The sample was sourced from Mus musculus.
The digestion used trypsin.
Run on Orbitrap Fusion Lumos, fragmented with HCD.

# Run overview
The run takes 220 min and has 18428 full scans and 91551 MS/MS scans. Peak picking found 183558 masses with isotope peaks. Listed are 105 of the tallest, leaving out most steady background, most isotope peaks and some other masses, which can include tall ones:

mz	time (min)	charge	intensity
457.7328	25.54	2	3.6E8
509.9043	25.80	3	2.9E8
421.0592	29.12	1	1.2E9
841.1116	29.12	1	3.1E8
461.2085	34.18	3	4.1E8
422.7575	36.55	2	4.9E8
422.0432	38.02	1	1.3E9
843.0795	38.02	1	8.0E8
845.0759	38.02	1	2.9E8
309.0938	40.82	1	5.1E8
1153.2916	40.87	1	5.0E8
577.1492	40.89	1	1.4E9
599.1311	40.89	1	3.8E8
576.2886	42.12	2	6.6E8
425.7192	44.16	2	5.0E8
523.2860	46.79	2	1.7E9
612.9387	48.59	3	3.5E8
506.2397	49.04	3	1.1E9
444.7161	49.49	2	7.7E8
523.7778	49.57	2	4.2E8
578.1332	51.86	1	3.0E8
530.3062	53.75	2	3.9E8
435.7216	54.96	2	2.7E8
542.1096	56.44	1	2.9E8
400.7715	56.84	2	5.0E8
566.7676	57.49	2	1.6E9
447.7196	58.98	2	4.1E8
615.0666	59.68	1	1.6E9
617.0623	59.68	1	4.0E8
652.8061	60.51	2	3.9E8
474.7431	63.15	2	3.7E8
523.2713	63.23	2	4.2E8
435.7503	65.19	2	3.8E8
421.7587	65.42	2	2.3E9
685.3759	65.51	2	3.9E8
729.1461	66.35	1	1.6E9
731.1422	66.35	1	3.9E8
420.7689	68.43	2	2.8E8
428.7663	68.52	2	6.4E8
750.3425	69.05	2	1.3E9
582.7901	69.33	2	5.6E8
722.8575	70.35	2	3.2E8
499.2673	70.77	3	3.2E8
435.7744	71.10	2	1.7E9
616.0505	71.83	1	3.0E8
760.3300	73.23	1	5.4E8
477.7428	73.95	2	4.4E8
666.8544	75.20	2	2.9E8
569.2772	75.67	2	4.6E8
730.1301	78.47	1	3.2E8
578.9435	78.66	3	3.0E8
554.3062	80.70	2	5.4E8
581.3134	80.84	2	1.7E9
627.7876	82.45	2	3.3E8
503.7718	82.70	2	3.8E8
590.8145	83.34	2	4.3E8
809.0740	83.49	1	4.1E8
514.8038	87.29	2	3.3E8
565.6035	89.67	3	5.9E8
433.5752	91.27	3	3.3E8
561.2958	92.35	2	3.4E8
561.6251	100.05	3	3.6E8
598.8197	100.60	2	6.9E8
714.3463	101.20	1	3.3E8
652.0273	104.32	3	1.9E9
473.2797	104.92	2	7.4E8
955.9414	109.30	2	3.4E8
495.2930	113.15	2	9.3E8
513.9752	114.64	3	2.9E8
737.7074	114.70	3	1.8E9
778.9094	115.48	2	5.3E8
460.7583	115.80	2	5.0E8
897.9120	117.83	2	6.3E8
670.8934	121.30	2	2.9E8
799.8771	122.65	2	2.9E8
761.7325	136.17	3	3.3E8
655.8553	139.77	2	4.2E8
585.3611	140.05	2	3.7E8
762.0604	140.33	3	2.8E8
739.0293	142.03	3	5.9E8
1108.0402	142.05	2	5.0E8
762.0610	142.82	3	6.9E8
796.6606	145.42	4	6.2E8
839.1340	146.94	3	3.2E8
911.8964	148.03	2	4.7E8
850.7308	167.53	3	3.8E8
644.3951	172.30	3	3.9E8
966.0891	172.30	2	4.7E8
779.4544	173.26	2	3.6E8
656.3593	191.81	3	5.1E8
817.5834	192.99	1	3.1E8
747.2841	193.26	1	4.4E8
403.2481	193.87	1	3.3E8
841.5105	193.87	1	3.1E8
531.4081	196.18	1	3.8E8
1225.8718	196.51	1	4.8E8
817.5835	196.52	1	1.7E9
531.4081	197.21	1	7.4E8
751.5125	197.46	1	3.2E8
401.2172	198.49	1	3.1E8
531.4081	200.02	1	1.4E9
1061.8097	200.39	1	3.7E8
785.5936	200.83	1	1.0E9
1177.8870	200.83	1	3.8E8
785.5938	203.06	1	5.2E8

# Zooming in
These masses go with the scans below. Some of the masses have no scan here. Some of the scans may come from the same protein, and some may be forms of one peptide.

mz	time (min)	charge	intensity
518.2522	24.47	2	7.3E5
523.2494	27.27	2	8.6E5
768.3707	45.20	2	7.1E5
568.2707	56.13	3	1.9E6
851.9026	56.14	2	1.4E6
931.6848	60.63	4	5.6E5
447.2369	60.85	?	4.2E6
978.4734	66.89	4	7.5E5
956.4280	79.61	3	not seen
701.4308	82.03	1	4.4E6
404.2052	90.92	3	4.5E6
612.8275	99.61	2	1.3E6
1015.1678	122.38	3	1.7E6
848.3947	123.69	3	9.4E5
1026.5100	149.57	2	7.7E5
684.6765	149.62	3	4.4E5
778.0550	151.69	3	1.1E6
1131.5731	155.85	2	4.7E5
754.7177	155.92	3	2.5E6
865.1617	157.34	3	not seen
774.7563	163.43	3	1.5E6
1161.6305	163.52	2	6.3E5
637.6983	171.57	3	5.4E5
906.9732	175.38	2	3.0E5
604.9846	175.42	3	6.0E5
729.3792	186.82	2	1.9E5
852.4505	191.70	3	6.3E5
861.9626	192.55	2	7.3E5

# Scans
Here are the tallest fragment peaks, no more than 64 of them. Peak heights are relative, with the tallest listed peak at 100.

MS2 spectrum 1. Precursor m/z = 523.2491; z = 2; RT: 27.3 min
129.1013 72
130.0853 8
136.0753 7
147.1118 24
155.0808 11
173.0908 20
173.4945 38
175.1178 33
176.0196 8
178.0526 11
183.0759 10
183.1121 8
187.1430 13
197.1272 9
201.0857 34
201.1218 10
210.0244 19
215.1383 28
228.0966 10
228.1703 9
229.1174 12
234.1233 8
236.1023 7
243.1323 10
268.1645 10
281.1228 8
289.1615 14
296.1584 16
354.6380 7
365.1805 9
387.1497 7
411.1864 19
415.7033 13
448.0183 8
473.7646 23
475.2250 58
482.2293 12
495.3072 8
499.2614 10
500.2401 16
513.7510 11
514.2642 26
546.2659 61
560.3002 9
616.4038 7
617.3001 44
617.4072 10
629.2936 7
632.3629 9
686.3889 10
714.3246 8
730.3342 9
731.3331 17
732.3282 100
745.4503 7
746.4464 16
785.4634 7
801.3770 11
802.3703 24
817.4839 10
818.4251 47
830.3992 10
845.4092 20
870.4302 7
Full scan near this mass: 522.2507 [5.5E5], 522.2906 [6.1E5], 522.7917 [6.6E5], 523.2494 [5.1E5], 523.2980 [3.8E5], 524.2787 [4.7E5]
Assigned peaks:
- y1+ +R, 175.1178
- y3+ +GG, 289.1615
- y5+ +GE, 475.2250
- y6+ +A, 546.2659
- y7+ +A, 617.3001
- y8+ +D, 732.3282
- y9+ +I, 845.4092
- b2+ +EA, 201.0857
- b5+ +IDA, 500.2401
- y8-H2O+, 714.3246
- b2-H2O+, 183.0759
- b3-H2O+, 296.1584
- b4-H2O+, 411.1864
- b5-H2O+, 482.2293
- a2+, 173.0908
- internal-ID-CO, 201.1218
- internal-ID, 229.1174
Candidate: EAIDAAGEGGR
ID confidence: 99%

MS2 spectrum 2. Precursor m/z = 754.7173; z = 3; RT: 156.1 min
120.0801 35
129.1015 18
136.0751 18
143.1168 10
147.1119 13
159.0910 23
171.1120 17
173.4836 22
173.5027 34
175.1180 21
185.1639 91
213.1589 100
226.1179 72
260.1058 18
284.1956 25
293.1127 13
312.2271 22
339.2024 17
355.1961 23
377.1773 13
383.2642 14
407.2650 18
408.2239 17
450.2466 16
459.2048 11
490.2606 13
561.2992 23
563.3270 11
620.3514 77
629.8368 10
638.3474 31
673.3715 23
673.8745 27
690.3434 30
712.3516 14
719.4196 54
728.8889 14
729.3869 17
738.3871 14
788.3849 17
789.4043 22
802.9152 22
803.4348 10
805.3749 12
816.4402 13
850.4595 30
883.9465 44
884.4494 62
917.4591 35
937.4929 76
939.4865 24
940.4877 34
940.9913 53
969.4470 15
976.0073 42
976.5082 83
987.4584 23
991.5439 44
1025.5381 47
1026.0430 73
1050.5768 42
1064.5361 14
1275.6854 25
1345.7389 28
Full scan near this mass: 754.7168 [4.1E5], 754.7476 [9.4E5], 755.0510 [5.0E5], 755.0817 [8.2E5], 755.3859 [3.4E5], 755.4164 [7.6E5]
Assigned peaks:
- y1+ +R, 175.1180
- y3+ +FQ, 450.2466
- y4+ +L, 563.3270
- y5+ +G, 620.3514
- y6+ +V, 719.4196
- y7+ +M, 850.4595
- y8+ +S, 937.4929
- y9+ +L, 1050.5768
- y11+ +PQ, 1275.6854
- y11++, 638.3474
- y15++, 816.4402
- b2+ +MQ, 260.1058
- b4+ +AQ, 459.2048
- b10+, 987.4584
- y11-NH3++, 629.8368
- b7-H2O+, 712.3516
- b10-H2O+, 969.4470
- internal-GAP, 226.1179
- internal-PQL, 339.2024
- immonium F, 120.0801
Candidate: MQAQATVEGAPQLSMVGLFQR
ID confidence: 99%
Looks chimeric with: VLVALYEEPEKPTSALDFLK/3 at m/z 754.75, with y1+ 147.1119, b2+ 213.1589, b3+ 312.2271, b4+ 383.2642, y3+ 407.2650, y9+ 991.5439, y12+ 1345.7389

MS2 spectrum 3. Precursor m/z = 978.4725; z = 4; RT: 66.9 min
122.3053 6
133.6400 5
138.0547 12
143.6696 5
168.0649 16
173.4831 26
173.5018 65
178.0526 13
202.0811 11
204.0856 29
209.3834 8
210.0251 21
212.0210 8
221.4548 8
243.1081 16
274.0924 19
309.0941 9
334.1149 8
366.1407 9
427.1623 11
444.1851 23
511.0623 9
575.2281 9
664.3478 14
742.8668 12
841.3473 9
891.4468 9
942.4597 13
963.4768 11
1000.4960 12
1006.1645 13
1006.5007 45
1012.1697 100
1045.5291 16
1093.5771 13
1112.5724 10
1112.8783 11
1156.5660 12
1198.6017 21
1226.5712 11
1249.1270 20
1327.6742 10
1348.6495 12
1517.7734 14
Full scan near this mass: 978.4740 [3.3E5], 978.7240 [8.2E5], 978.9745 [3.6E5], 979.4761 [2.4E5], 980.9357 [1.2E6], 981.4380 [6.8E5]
Assigned peaks:
- y11+, 1093.5771
- y13+ +PH, 1327.6742
- y13++, 664.3478
- y30++, 1517.7734
- y30+++, 1012.1697
- y33+++ +TTV, 1112.5724
- b2+ +NS, 202.0811
- b4+ +NQ, 444.1851
- b5+ +M, 575.2281
- y19-NH3++, 963.4768
- b4-NH3+, 427.1623
Candidate: NSNQMTTVPNQAQTGGNSHQLSVSTPHSAAGPSPHTLR as its M+1 isotope
ID confidence: 55%
Close rivals: other [45%]

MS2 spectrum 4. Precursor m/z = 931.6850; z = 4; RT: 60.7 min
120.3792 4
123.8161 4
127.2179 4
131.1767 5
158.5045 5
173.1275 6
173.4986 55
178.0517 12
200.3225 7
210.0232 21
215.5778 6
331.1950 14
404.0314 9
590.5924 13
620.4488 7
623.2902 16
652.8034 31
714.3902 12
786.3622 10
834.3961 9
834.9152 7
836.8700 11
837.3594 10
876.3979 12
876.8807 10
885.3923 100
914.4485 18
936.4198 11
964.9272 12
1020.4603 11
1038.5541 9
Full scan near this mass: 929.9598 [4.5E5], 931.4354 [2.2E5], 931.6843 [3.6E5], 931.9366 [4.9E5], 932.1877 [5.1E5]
Assigned peaks:
- y3+ +SPK, 331.1950
- y16++, 836.8700
- y17++ +P, 885.3923
- y17+++, 590.5924
- b6+, 714.3902
- b9+ +PNL, 1038.5541
- b16++, 834.3961
- y17-H2O++, 876.3979
- y17-NH3++, 876.8807
- a2+, 173.1275
Candidate: SLQTQRPNLGSGQDNAQGTPPTDSSSEGEHSLDSPK as its M+1 isotope
ID confidence: 60%
Close rivals: other [40%]

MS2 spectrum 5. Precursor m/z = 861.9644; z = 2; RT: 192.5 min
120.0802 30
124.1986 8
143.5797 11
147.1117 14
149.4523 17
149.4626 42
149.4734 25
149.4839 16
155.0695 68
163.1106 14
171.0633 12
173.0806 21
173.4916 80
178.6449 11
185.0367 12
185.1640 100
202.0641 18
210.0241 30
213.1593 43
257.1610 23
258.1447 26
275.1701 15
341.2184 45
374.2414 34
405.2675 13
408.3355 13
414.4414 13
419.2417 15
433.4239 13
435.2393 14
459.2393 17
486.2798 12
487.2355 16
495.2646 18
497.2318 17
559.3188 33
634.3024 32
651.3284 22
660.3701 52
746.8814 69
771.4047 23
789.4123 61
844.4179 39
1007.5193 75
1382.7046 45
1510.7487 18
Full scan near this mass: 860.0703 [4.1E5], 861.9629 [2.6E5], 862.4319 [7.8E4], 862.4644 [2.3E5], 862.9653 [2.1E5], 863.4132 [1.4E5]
Assigned peaks: no ion series assigned
Candidate: no peptide assigned

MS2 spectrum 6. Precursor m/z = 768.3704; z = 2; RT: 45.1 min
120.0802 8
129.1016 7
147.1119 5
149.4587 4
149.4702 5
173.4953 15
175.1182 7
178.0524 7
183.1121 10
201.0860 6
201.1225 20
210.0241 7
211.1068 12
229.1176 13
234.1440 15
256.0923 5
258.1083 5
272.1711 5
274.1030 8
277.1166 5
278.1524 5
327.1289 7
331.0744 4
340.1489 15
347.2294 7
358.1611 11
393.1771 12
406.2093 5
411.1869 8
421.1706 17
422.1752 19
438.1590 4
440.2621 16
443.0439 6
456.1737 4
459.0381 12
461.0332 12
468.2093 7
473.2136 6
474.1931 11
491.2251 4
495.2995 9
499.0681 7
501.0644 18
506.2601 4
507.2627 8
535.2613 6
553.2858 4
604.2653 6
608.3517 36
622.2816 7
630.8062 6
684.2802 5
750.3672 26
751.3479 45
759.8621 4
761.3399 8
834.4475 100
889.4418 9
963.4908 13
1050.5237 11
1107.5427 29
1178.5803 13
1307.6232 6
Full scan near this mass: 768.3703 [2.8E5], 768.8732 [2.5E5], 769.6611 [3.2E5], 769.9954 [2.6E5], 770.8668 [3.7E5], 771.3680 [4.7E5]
Assigned peaks:
- y1+ +R, 175.1182
- y2+ +P, 272.1711
- y4+ +PA, 440.2621
- y6+ +PA, 608.3517
- y8+ +PE, 834.4475
- y9+ +E, 963.4908
- y10+ +S, 1050.5237
- y11+ +G, 1107.5427
- y12+ +A, 1178.5803
- y13+ +E, 1307.6232
- b2+ +EV, 229.1176
- b3+ +E, 358.1611
- b2-H2O+, 211.1068
- b3-H2O+, 340.1489
- b4-H2O+, 411.1869
- b5-H2O+, 468.2093
- b7-H2O+, 684.2802
- a2+, 201.1225
- prec-NH3++, 759.8621
- internal-EA, 201.0860
- internal-GSE-H2O, 256.0923
- internal-EAG, 258.1083
- internal-GSE, 274.1030
Candidate: EVEAGSEPEPAPAPR
ID confidence: 99%

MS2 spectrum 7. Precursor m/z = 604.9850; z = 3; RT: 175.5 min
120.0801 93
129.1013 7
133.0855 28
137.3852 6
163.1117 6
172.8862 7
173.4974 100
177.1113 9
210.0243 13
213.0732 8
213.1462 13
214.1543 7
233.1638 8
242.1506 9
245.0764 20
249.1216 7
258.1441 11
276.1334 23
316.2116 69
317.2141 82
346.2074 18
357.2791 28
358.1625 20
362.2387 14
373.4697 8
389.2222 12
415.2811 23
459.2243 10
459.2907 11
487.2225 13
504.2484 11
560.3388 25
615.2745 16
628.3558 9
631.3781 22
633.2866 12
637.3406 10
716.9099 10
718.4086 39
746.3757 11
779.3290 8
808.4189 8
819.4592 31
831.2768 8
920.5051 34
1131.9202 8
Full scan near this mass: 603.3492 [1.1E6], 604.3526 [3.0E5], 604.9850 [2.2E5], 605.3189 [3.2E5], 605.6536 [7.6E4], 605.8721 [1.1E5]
Assigned peaks:
- y3+ +AQK, 346.2074
- y4+ +L, 459.2907
- y5+ +T, 560.3388
- y6+ +A, 631.3781
- y7+ +S, 718.4086
- y8+ +T, 819.4592
- y9+ +T, 920.5051
- b2+ +ED, 245.0764
- b3+ +L, 358.1625
- b5+ +FQ, 633.2866
- b6+ +I, 746.3757
- y1-H2O+, 129.1013
- y2-NH3+, 258.1441
- b4-H2O+, 487.2225
- b5-H2O+, 615.2745
- internal-DLFQ, 504.2484
- immonium F, 120.0801
Candidate: EDLFQIFTTSATLAQK
ID confidence: 99%

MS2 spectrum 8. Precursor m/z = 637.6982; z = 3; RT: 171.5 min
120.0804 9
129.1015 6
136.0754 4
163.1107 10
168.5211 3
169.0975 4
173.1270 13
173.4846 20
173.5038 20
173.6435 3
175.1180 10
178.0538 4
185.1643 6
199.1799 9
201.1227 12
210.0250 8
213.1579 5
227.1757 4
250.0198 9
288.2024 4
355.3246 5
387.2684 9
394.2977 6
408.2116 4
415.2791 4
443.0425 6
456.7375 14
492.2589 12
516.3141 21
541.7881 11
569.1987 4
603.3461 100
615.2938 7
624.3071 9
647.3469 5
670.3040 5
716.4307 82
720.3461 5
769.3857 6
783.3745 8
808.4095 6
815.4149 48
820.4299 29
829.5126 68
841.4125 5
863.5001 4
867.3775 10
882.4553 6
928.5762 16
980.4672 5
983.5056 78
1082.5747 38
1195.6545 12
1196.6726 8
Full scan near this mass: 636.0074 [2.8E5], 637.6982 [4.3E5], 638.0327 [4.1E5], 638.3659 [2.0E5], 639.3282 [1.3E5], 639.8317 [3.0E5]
Assigned peaks:
- y1+ +R, 175.1180
- y2+ +L, 288.2024
- y3+ +V, 387.2684
- y4+ +E, 516.3141
- y5+ +S, 603.3461
- y6+ +I, 716.4307
- y7+ +L, 829.5126
- y8+ +V, 928.5762
- b2+ +SL, 201.1227
- b7+, 815.4149
- b7++, 408.2116
- b8++ +P, 456.7375
- b9+ +A, 983.5056
- b9++, 492.2589
- b10+ +V, 1082.5747
- b10++, 541.7881
- b11+ +L, 1195.6545
- a2+, 173.1270
- internal-PA, 169.0975
- internal-VL-CO, 185.1643
- internal-LL-CO, 199.1799
- internal-VL, 213.1579
- internal-LL, 227.1757
Candidate: SLLKEEDPAVLISEVLR
ID confidence: 99%

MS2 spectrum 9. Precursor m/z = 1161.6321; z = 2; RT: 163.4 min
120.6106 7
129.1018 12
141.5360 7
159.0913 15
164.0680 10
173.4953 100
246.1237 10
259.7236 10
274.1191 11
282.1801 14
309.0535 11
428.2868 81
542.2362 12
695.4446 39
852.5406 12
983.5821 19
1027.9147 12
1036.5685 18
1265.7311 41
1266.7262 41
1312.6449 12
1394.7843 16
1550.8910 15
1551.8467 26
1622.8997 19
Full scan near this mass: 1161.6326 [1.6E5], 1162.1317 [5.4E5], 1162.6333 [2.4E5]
Assigned peaks:
- y4+, 428.2868
- y7+ +GPI, 695.4446
- y13+, 1265.7311
- y14+ +E, 1394.7843
- y1-H2O+, 129.1018
- b3-H2O+, 282.1801
- immonium W, 159.0913
- y13+ iso1, 1266.7262
Candidate: IVSWSQAGVEPSVMGVGPIPAIK
ID confidence: 60%
Close rivals: other [40%]

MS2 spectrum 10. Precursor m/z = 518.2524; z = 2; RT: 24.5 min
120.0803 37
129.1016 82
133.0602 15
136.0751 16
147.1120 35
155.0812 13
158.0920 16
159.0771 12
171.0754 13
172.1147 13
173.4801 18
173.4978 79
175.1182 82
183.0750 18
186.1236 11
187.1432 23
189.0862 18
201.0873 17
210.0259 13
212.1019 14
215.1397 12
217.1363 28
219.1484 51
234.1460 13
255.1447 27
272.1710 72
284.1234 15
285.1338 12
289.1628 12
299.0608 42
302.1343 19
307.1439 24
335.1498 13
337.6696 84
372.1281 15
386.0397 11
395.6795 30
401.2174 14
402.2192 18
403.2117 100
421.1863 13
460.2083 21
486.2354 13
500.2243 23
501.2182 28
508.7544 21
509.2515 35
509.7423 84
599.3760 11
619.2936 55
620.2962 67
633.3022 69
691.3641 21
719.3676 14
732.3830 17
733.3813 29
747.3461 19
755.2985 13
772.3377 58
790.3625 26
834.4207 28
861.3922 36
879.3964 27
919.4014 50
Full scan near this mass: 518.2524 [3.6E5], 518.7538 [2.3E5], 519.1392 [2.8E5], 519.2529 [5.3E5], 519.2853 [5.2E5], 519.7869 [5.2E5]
Assigned peaks:
- y1+ +R, 175.1182
- y2+ +N, 289.1628
- y3+ +N, 403.2117
- b2+ +KG, 186.1236
- b6+, 633.3022
- b7+ +N, 747.3461
- b8+ +N, 861.3922
- y1-NH3+, 158.0920
- prec-H2O++, 509.2515
- prec-NH3++, 509.7423
- immonium F, 120.0803
Candidate: KGFGDQNNR
ID confidence: 90%

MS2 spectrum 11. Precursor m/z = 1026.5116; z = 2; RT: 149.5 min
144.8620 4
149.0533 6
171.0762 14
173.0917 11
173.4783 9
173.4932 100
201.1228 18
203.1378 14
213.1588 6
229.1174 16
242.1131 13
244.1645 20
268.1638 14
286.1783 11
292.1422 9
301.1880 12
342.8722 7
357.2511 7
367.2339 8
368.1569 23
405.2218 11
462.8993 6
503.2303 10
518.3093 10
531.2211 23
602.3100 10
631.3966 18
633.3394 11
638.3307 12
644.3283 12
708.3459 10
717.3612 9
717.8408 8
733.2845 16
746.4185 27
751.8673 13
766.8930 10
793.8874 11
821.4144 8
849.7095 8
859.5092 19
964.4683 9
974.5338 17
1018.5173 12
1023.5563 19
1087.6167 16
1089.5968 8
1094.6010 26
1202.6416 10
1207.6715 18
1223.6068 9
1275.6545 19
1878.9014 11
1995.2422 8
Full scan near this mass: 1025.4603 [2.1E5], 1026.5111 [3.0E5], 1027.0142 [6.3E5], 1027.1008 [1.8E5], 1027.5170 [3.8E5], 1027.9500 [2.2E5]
Assigned peaks:
- y2+ +AL, 203.1378
- b2+ +EV, 229.1174
- b6+, 633.3394
- b7+ +L, 746.4185
- b8+ +L, 859.5092
- b9+ +D, 974.5338
- b10+ +I, 1087.6167
- b11+ +D, 1202.6416
- b14++ +NDT, 766.8930
- y3-H2O+, 286.1783
- a2+, 201.1228
- internal-PGH, 292.1422
- internal-PGHIL, 518.3093
- internal-PGHILL, 631.3966
Candidate: EVPGHILLDIDNDTESTAL
ID confidence: 98%

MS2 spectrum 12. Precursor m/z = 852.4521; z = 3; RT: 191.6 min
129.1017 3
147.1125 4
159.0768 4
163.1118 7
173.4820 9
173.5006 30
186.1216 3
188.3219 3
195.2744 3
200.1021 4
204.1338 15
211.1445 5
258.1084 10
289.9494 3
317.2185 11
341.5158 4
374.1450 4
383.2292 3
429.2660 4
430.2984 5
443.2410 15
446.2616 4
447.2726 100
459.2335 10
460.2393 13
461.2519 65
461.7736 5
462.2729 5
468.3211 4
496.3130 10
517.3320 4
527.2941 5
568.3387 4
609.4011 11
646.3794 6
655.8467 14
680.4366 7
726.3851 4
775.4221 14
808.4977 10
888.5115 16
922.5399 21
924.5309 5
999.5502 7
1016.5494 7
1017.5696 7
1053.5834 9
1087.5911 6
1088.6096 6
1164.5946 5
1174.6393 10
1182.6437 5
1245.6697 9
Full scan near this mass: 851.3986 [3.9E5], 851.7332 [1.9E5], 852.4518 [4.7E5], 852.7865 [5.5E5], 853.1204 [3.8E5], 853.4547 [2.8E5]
Assigned peaks:
- y1+ +K, 147.1125
- y2+ +G, 204.1338
- y3+ +L, 317.2185
- y4+ +L, 430.2984
- y5+ +S, 517.3320
- y6+ +E, 646.3794
- y7+ +E, 775.4221
- y8+ +L, 888.5115
- y9+ +Q, 1016.5494
- y10+ +A, 1087.5911
- y11+ +S, 1174.6393
- y12+ +A, 1245.6697
- b2+ +LP, 211.1445
- b5+ +LTA, 496.3130
- b6+ +L, 609.4011
- b7+ +A, 680.4366
- b8+ +Q, 808.4977
- b9+ +N, 922.5399
- b10+ +M, 1053.5834
- y1-H2O+, 129.1017
- y9-NH3+, 999.5502
- b11-NH3+, 1164.5946
- a5+, 468.3211
- internal-PLTA, 383.2292
Candidate: LPLTALAQNMQEASAQLEESLLGK
ID confidence: 99%

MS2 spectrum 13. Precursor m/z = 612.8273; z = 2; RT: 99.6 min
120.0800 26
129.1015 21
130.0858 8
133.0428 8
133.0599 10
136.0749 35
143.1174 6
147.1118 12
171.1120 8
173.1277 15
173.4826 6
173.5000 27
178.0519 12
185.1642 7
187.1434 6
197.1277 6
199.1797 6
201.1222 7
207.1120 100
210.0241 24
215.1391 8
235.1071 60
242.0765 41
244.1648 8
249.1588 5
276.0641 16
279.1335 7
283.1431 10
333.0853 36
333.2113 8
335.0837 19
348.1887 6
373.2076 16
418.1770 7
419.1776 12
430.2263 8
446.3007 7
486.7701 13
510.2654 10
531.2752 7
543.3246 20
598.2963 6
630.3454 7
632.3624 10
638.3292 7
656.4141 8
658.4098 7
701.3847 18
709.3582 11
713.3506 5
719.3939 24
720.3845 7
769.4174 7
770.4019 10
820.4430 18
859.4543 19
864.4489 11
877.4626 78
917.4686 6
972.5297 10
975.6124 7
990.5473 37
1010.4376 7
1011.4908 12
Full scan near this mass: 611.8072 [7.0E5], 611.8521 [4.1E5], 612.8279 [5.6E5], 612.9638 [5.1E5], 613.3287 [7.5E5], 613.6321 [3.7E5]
Assigned peaks:
- y1+ +K, 147.1118
- y3+ +SV, 333.2113
- y4+ +L, 446.3007
- y6+ +GE, 632.3624
- y7+ +S, 719.3939
- y8+ +T, 820.4430
- y9+ +G, 877.4626
- y10+ +L, 990.5473
- b2+ +SF, 235.1071
- b3+ +L, 348.1887
- y1-H2O+, 129.1015
- y1-NH3+, 130.0858
- y7-H2O+, 701.3847
- y9-H2O+, 859.4543
- y9-H2O++, 430.2263
- y10-H2O+, 972.5297
- y10-H2O++, 486.7701
- a2+, 207.1120
- internal-LG-CO, 143.1174
- internal-LG, 171.1120
- internal-LS-CO, 173.1277
- internal-LS, 201.1222
- immonium F, 120.0800
Candidate: SFLGTSGELSVK
ID confidence: 99%
Looks chimeric with: LTFYAVSAPEK/2 at m/z 613.33, with b2+ 215.1391, y3+ 373.2076, y5+ 531.2752, y6+ 630.3454, y8+ 864.4489

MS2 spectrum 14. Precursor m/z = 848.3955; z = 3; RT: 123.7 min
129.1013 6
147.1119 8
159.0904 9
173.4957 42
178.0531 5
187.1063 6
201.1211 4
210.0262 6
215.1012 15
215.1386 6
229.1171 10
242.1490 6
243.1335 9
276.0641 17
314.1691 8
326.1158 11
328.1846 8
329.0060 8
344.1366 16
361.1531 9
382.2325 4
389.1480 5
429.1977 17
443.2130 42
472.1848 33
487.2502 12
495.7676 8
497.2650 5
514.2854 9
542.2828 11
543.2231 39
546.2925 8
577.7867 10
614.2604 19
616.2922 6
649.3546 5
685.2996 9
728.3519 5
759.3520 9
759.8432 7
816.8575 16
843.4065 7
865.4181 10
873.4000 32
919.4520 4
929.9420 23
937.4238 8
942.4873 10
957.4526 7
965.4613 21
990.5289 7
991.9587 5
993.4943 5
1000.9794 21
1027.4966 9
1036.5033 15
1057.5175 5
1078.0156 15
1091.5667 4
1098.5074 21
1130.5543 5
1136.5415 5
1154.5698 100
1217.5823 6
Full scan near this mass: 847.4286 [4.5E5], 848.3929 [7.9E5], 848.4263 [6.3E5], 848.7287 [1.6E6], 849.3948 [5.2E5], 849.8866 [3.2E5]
Assigned peaks:
- y1+ +K, 147.1119
- y6+, 649.3546
- y8+ +TD, 865.4181
- y9+ +Q, 993.4943
- y10+ +H, 1130.5543
- y11+ +S, 1217.5823
- y14++ +AND, 759.3520
- y15++ +D, 816.8575
- y16++ +L, 873.4000
- y17++ +I, 929.9420
- y18++ +A, 965.4613
- y19++ +A, 1000.9794
- y20++ +A, 1036.5033
- b3+ +C(cam)SL, 361.1531
- b4+ +Q(-nh3), 472.1848
- b5+ +A, 543.2231
- b6+ +A, 614.2604
- b7+ +A, 685.2996
- y1-H2O+, 129.1013
- y19-H2O++, 991.9587
- y20-H2O++, 1027.4966
Candidate: C(cam)SLQ(-nh3)AAAILDANDSHQTDTSSQVK
ID confidence: 85%
Close rivals: other [15%]

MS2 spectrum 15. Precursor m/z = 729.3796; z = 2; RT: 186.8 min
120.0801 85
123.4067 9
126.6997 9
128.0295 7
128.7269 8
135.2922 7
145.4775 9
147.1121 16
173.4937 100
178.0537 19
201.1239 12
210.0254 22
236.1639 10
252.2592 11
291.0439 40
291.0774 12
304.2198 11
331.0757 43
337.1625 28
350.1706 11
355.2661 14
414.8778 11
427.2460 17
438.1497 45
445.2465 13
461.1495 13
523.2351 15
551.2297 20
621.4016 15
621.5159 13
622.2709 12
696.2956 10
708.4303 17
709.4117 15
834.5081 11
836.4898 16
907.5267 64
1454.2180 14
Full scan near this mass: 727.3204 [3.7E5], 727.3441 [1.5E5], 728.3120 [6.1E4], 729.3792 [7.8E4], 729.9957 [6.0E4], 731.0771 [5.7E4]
Assigned peaks:
- y1+ +K, 147.1121
- y5+, 621.4016
- y6+ +S, 708.4303
- y7+ +Q, 836.4898
- y8+ +A, 907.5267
- b2+ +C(pyrocam)F, 291.0774
- b3+ +F, 438.1497
- b4+ +I, 551.2297
- b5+ +A, 622.2709
- a4+, 523.2351
- internal-SYV, 350.1706
- immonium F, 120.0801
Candidate: C(pyrocam)FFIAQSYVLVK
ID confidence: 75%
Close rivals: other [25%]

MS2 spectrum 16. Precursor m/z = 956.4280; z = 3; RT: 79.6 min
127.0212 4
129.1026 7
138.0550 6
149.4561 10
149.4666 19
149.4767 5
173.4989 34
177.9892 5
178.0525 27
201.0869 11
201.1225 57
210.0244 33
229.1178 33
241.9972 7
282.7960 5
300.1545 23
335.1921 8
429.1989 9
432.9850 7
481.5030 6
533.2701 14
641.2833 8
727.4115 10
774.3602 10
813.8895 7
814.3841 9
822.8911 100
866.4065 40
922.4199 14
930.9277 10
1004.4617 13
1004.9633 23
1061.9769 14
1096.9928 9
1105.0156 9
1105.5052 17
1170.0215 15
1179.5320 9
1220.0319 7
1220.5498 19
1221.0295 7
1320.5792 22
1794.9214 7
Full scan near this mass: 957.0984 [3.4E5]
Assigned peaks:
- y3+ +TSK, 335.1921
- y14++, 774.3602
- y15++ +P, 822.8911
- y16++ +S, 866.4065
- y17++ +E, 930.9277
- y18++ +F, 1004.4617
- y20++ +SN, 1105.0156
- y22++ +TE, 1220.0319
- b2+ +DI, 229.1178
- b3+ +A, 300.1545
- b4+ +E, 429.1989
- b12+, 1320.5792
- y1-H2O+, 129.1026
- y15-H2O++, 813.8895
- y15-NH3++, 814.3841
- y17-NH3++, 922.4199
- b6-H2O+, 641.2833
- a2+, 201.1225
- internal-AE, 201.0869
- y18++ iso1, 1004.9633
Candidate: DIAETESNFESPPGNNEEKDESLTSK
ID confidence: 90%

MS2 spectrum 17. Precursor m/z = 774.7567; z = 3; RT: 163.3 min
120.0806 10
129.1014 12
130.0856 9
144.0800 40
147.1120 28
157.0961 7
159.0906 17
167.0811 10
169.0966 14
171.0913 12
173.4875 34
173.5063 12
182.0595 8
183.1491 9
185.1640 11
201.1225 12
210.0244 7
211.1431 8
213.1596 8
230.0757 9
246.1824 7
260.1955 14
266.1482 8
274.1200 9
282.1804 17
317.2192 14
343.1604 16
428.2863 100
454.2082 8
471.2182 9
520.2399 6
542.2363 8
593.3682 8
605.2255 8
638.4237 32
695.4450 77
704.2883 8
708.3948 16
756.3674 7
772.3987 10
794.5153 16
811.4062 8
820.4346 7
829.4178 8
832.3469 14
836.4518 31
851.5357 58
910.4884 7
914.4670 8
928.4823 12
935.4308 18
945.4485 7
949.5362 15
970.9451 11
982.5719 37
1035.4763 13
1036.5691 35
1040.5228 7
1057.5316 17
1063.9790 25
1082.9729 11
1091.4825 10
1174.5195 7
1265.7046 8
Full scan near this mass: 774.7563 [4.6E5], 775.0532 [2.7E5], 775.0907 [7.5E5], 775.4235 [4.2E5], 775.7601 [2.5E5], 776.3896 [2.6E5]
Assigned peaks:
- y1+ +K, 147.1120
- y2+ +I, 260.1955
- y4+ +PA, 428.2863
- y6+ +PI, 638.4237
- y7+ +G, 695.4450
- y8+ +V, 794.5153
- y9+ +G, 851.5357
- y10+ +M, 982.5719
- b2+ +IV, 213.1596
- b7+, 772.3987
- b8+ +G, 829.4178
- b9+ +V, 928.4823
- b10+ +E, 1057.5316
- y1-H2O+, 129.1014
- y1-NH3+, 130.0856
- b3-H2O+, 282.1804
- b8-H2O+, 811.4062
- b9-H2O+, 910.4884
- a2+, 185.1640
- internal-GV, 157.0961
- internal-PA, 169.0966
- internal-PI-CO, 183.1491
- internal-PI, 211.1431
- internal-SW, 274.1200
- immonium W, 159.0906
Candidate: IVSWSQAGVEPSVMGVGPIPAIK
ID confidence: 99%

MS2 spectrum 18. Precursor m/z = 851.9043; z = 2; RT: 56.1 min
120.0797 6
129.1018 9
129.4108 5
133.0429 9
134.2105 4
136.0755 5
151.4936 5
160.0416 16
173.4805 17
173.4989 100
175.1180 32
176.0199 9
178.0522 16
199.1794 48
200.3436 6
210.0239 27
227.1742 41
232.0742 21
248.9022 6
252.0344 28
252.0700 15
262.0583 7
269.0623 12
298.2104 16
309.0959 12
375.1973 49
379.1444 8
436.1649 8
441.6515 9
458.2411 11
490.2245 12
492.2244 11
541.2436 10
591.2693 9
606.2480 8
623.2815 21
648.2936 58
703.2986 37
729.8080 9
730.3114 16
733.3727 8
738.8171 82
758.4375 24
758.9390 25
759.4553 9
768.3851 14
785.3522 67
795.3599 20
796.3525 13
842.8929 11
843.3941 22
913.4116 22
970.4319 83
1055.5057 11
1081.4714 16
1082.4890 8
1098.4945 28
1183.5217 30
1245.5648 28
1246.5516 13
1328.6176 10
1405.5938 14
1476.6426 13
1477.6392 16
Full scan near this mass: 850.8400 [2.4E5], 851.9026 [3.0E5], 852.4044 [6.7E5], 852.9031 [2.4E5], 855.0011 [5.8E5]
Assigned peaks:
- y1+ +R, 175.1180
- y3+ +AE, 375.1973
- y4+ +D, 490.2245
- y5+ +T, 591.2693
- y6+ +G, 648.2936
- y7+ +H, 785.3522
- y8+ +Q, 913.4116
- y9+ +G, 970.4319
- y10+ +Q, 1098.4945
- y11+ +F, 1245.5648
- y11++, 623.2815
- y12+ +C(cam), 1405.5938
- y12++, 703.2986
- y13+ +A, 1476.6426
- y13++, 738.8171
- y14++ +I, 795.3599
- b2+ +LI, 227.1742
- b3+ +A, 298.2104
- b4+ +C(cam), 458.2411
- b6+ +FQ, 733.3727
- b9+ +GQH, 1055.5057
- b12+ +GTD, 1328.6176
- y10-NH3+, 1081.4714
- y10-NH3++, 541.2436
- y13-H2O++, 729.8080
- y13-NH3++, 730.3114
- a2+, 199.1794
- prec-H2O++, 842.8929
- prec-NH3++, 843.3941
- internal-AC(cam), 232.0742
- internal-AC(cam)F, 379.1444
- internal-C(cam)FQ, 436.1649
- internal-IAC(cam)F, 492.2244
- immonium F, 120.0797
- immonium C(cam), 133.0429
- y13+ iso1, 1477.6392
Candidate: LIAC(cam)FQGQHGTDAER
ID confidence: 99%

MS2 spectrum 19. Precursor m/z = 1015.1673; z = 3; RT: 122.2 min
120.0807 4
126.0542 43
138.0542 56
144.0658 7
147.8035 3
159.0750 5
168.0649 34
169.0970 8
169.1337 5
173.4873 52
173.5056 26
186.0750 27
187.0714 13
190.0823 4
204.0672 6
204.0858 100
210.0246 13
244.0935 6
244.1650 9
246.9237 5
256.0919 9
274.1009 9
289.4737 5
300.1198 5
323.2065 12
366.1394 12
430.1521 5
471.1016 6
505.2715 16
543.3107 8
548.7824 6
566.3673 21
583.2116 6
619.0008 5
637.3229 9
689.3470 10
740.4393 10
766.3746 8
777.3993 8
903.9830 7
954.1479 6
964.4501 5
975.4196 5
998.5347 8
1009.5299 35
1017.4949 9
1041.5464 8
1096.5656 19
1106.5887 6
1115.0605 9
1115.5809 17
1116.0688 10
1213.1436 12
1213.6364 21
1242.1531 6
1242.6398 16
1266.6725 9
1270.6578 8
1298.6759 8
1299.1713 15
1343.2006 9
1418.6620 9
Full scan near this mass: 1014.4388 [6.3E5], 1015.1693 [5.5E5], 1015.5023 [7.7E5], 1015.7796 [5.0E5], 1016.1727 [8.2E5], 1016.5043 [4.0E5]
Assigned peaks:
- y2+ +PK, 244.1650
- y5+ +PPK, 566.3673
- y7+ +SS, 740.4393
- y10+ +PGD, 1009.5299
- y10++, 505.2715
- y11+ +S, 1096.5656
- y11++, 548.7824
- y13+ +GL, 1266.6725
- y18++, 903.9830
- y21++ +SST, 1041.5464
- y22++ +F, 1115.0605
- y24++ +PV, 1213.1436
- y27++ +GGG, 1298.6759
- b2+ +AD, 187.0714
- b3+ +S, 274.1009
- y14-NH3++, 689.3470
- b3-H2O+, 256.0919
- b5-H2O+, 430.1521
- a2+, 159.0750
- internal-PPK, 323.2065
- immonium F, 120.0807
- y24++ iso1, 1213.6364
- y27++ iso1, 1299.1713
Candidate: ADSSSGGGPVFSSTGILEQGLSPGDSSPPKPK
ID confidence: 90%

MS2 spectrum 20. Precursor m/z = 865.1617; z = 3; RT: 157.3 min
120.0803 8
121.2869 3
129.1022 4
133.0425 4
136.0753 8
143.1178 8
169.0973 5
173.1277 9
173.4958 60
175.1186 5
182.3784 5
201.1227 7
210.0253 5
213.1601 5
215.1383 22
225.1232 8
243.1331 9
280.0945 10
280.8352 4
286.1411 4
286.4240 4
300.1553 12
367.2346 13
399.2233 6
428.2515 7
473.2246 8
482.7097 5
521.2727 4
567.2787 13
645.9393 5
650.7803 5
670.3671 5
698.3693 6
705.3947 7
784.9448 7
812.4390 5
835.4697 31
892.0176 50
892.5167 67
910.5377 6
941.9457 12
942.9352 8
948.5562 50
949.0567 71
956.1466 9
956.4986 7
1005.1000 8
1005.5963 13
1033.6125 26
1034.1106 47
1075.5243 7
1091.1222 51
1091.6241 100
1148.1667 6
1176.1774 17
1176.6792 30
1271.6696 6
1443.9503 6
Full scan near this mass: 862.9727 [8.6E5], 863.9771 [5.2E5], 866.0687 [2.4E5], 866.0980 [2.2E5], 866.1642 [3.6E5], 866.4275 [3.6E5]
Assigned peaks:
- y1+ +R, 175.1186
- y9+, 910.5377
- y15++, 784.9448
- y16++ +T, 835.4697
- y17++ +I, 892.0176
- y18++ +I, 948.5562
- y19++ +L, 1005.1000
- y20++ +G, 1033.6125
- y21++ +D, 1091.1222
- y23++ +GI, 1176.1774
- b2+ +EL, 243.1331
- b3+ +G, 300.1553
- b7+, 698.3693
- b2-H2O+, 225.1232
- b6-H2O+, 567.2787
- a2+, 215.1383
- internal-GID, 286.1411
- internal-PVGL, 367.2346
- internal-LGID, 399.2233
- y17++ iso1, 892.5167
- y18++ iso1, 949.0567
- y19++ iso1, 1005.5963
- y20++ iso1, 1034.1106
- y21++ iso1, 1091.6241
- y23++ iso1, 1176.6792
Candidate: ELGIDGLIITNTTVSRPVGLQGALR
ID confidence: 90%

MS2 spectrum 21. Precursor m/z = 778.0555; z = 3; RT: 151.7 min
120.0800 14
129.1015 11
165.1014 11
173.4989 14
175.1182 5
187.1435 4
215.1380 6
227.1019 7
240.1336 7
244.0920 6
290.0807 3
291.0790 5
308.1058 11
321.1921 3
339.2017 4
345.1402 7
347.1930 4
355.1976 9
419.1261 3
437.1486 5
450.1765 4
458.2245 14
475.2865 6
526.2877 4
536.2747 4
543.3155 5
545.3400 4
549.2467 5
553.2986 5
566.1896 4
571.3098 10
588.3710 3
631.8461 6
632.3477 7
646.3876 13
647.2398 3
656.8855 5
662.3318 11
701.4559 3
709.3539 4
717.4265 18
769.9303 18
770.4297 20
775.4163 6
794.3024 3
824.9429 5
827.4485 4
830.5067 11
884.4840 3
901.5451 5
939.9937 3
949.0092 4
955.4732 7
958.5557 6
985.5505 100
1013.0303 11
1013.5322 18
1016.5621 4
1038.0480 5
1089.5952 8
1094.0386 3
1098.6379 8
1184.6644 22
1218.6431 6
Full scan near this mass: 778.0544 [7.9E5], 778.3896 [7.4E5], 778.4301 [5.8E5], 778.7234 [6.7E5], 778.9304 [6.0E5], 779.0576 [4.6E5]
Assigned peaks:
- y1+ +R, 175.1182
- y5+, 545.3400
- y6+ +T, 646.3876
- y7+ +A, 717.4265
- y8+ +L, 830.5067
- y9+ +A, 901.5451
- y10+ +D, 1016.5621
- y12+ +PA, 1184.6644
- y13++ +K, 656.8855
- y15++ +PE, 769.9303
- y16++ +D, 827.4485
- y19++ +EEL, 1013.0303
- b2+ +FC(cam), 308.1058
- b3+ +E, 437.1486
- b4+ +E, 566.1896
- b6+ +LD, 794.3024
- y18-NH3++, 939.9937
- internal-PEK, 355.1976
- internal-C(cam)EE, 419.1261
- immonium F, 120.0800
- y15++ iso1, 770.4297
- y19++ iso1, 1013.5322
Candidate: FC(cam)EELDPEKPADALATSLGLR
ID confidence: 99%
Looks chimeric with: LTDQLPLIIVC(cam)DR/2 at m/z 778.43, with b2+ 215.1380, y3+ 450.1765, b4+ 458.2245, y4+ 549.2467, b5+ 571.3098, y5+ 662.3318, y6+ 775.4163, y8+ 985.5505, y9+ 1098.6379

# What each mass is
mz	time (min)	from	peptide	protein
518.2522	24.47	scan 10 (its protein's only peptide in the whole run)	KGFGDQNNR	Gimap1 (rests on one peptide)
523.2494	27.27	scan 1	EAIDAAGEGGR	Eef1akmt1
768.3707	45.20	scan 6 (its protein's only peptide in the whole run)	EVEAGSEPEPAPAPR	Rnf135 (rests on one peptide)
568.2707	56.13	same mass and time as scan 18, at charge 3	LIAC(cam)FQGQHGTDAER	Arhgap17
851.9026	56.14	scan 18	LIAC(cam)FQGQHGTDAER	Arhgap17
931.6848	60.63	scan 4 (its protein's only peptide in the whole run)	SLQTQRPNLGSGQDNAQGTPPTDSSSEGEHSLDSPK as its M+1 isotope (uncertain)	Rnf135, if the peptide is right (rests on one peptide)
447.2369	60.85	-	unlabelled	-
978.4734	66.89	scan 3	NSNQMTTVPNQAQTGGNSHQLSVSTPHSAAGPSPHTLR as its M+1 isotope (uncertain)	Arhgap17, if the peptide is right
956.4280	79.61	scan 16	DIAETESNFESPPGNNEEKDESLTSK	Peak1
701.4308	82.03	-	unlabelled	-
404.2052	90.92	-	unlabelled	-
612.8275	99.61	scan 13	SFLGTSGELSVK	Peak1
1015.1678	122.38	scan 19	ADSSSGGGPVFSSTGILEQGLSPGDSSPPKPK	Arhgap17
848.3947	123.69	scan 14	C(cam)SLQ(-nh3)AAAILDANDSHQTDTSSQVK	Srp68
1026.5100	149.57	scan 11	EVPGHILLDIDNDTESTAL	Arhgap17
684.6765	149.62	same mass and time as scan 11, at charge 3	EVPGHILLDIDNDTESTAL	Arhgap17
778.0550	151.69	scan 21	FC(cam)EELDPEKPADALATSLGLR	Hpf1
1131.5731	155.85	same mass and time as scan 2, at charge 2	MQAQATVEGAPQLSMVGLFQR	Slc25a24
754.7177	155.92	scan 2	MQAQATVEGAPQLSMVGLFQR	Slc25a24
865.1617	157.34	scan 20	ELGIDGLIITNTTVSRPVGLQGALR	Dhodh
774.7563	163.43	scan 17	IVSWSQAGVEPSVMGVGPIPAIK	Acat2
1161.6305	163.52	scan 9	IVSWSQAGVEPSVMGVGPIPAIK (uncertain)	Acat2, if the peptide is right
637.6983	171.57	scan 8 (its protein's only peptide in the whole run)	SLLKEEDPAVLISEVLR	Mtfr1l (rests on one peptide)
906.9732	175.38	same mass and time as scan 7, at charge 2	EDLFQIFTTSATLAQK	Peak1
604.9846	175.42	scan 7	EDLFQIFTTSATLAQK	Peak1
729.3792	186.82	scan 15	C(pyrocam)FFIAQSYVLVK (uncertain)	Srp68, if the peptide is right
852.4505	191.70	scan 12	LPLTALAQNMQEASAQLEESLLGK	Arhgap17
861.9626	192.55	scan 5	unlabelled	-

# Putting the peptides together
- Scans 7, 13 and 16: 3 peptides of Inactive tyrosine-protein kinase PEAK1 (Peak1, Q69Z38). These scans cover residues 380-405, 640-651 and 1661-1676 of its 1735 residues.
- Scans 11, 12, 18 and 19: 4 peptides of Rho GTPase-activating protein 17 (Arhgap17, Q3UIA2). These scans cover residues 50-64, 69-92, 549-580 and 828-846 of its 846 residues. Scan 3 may belong here too.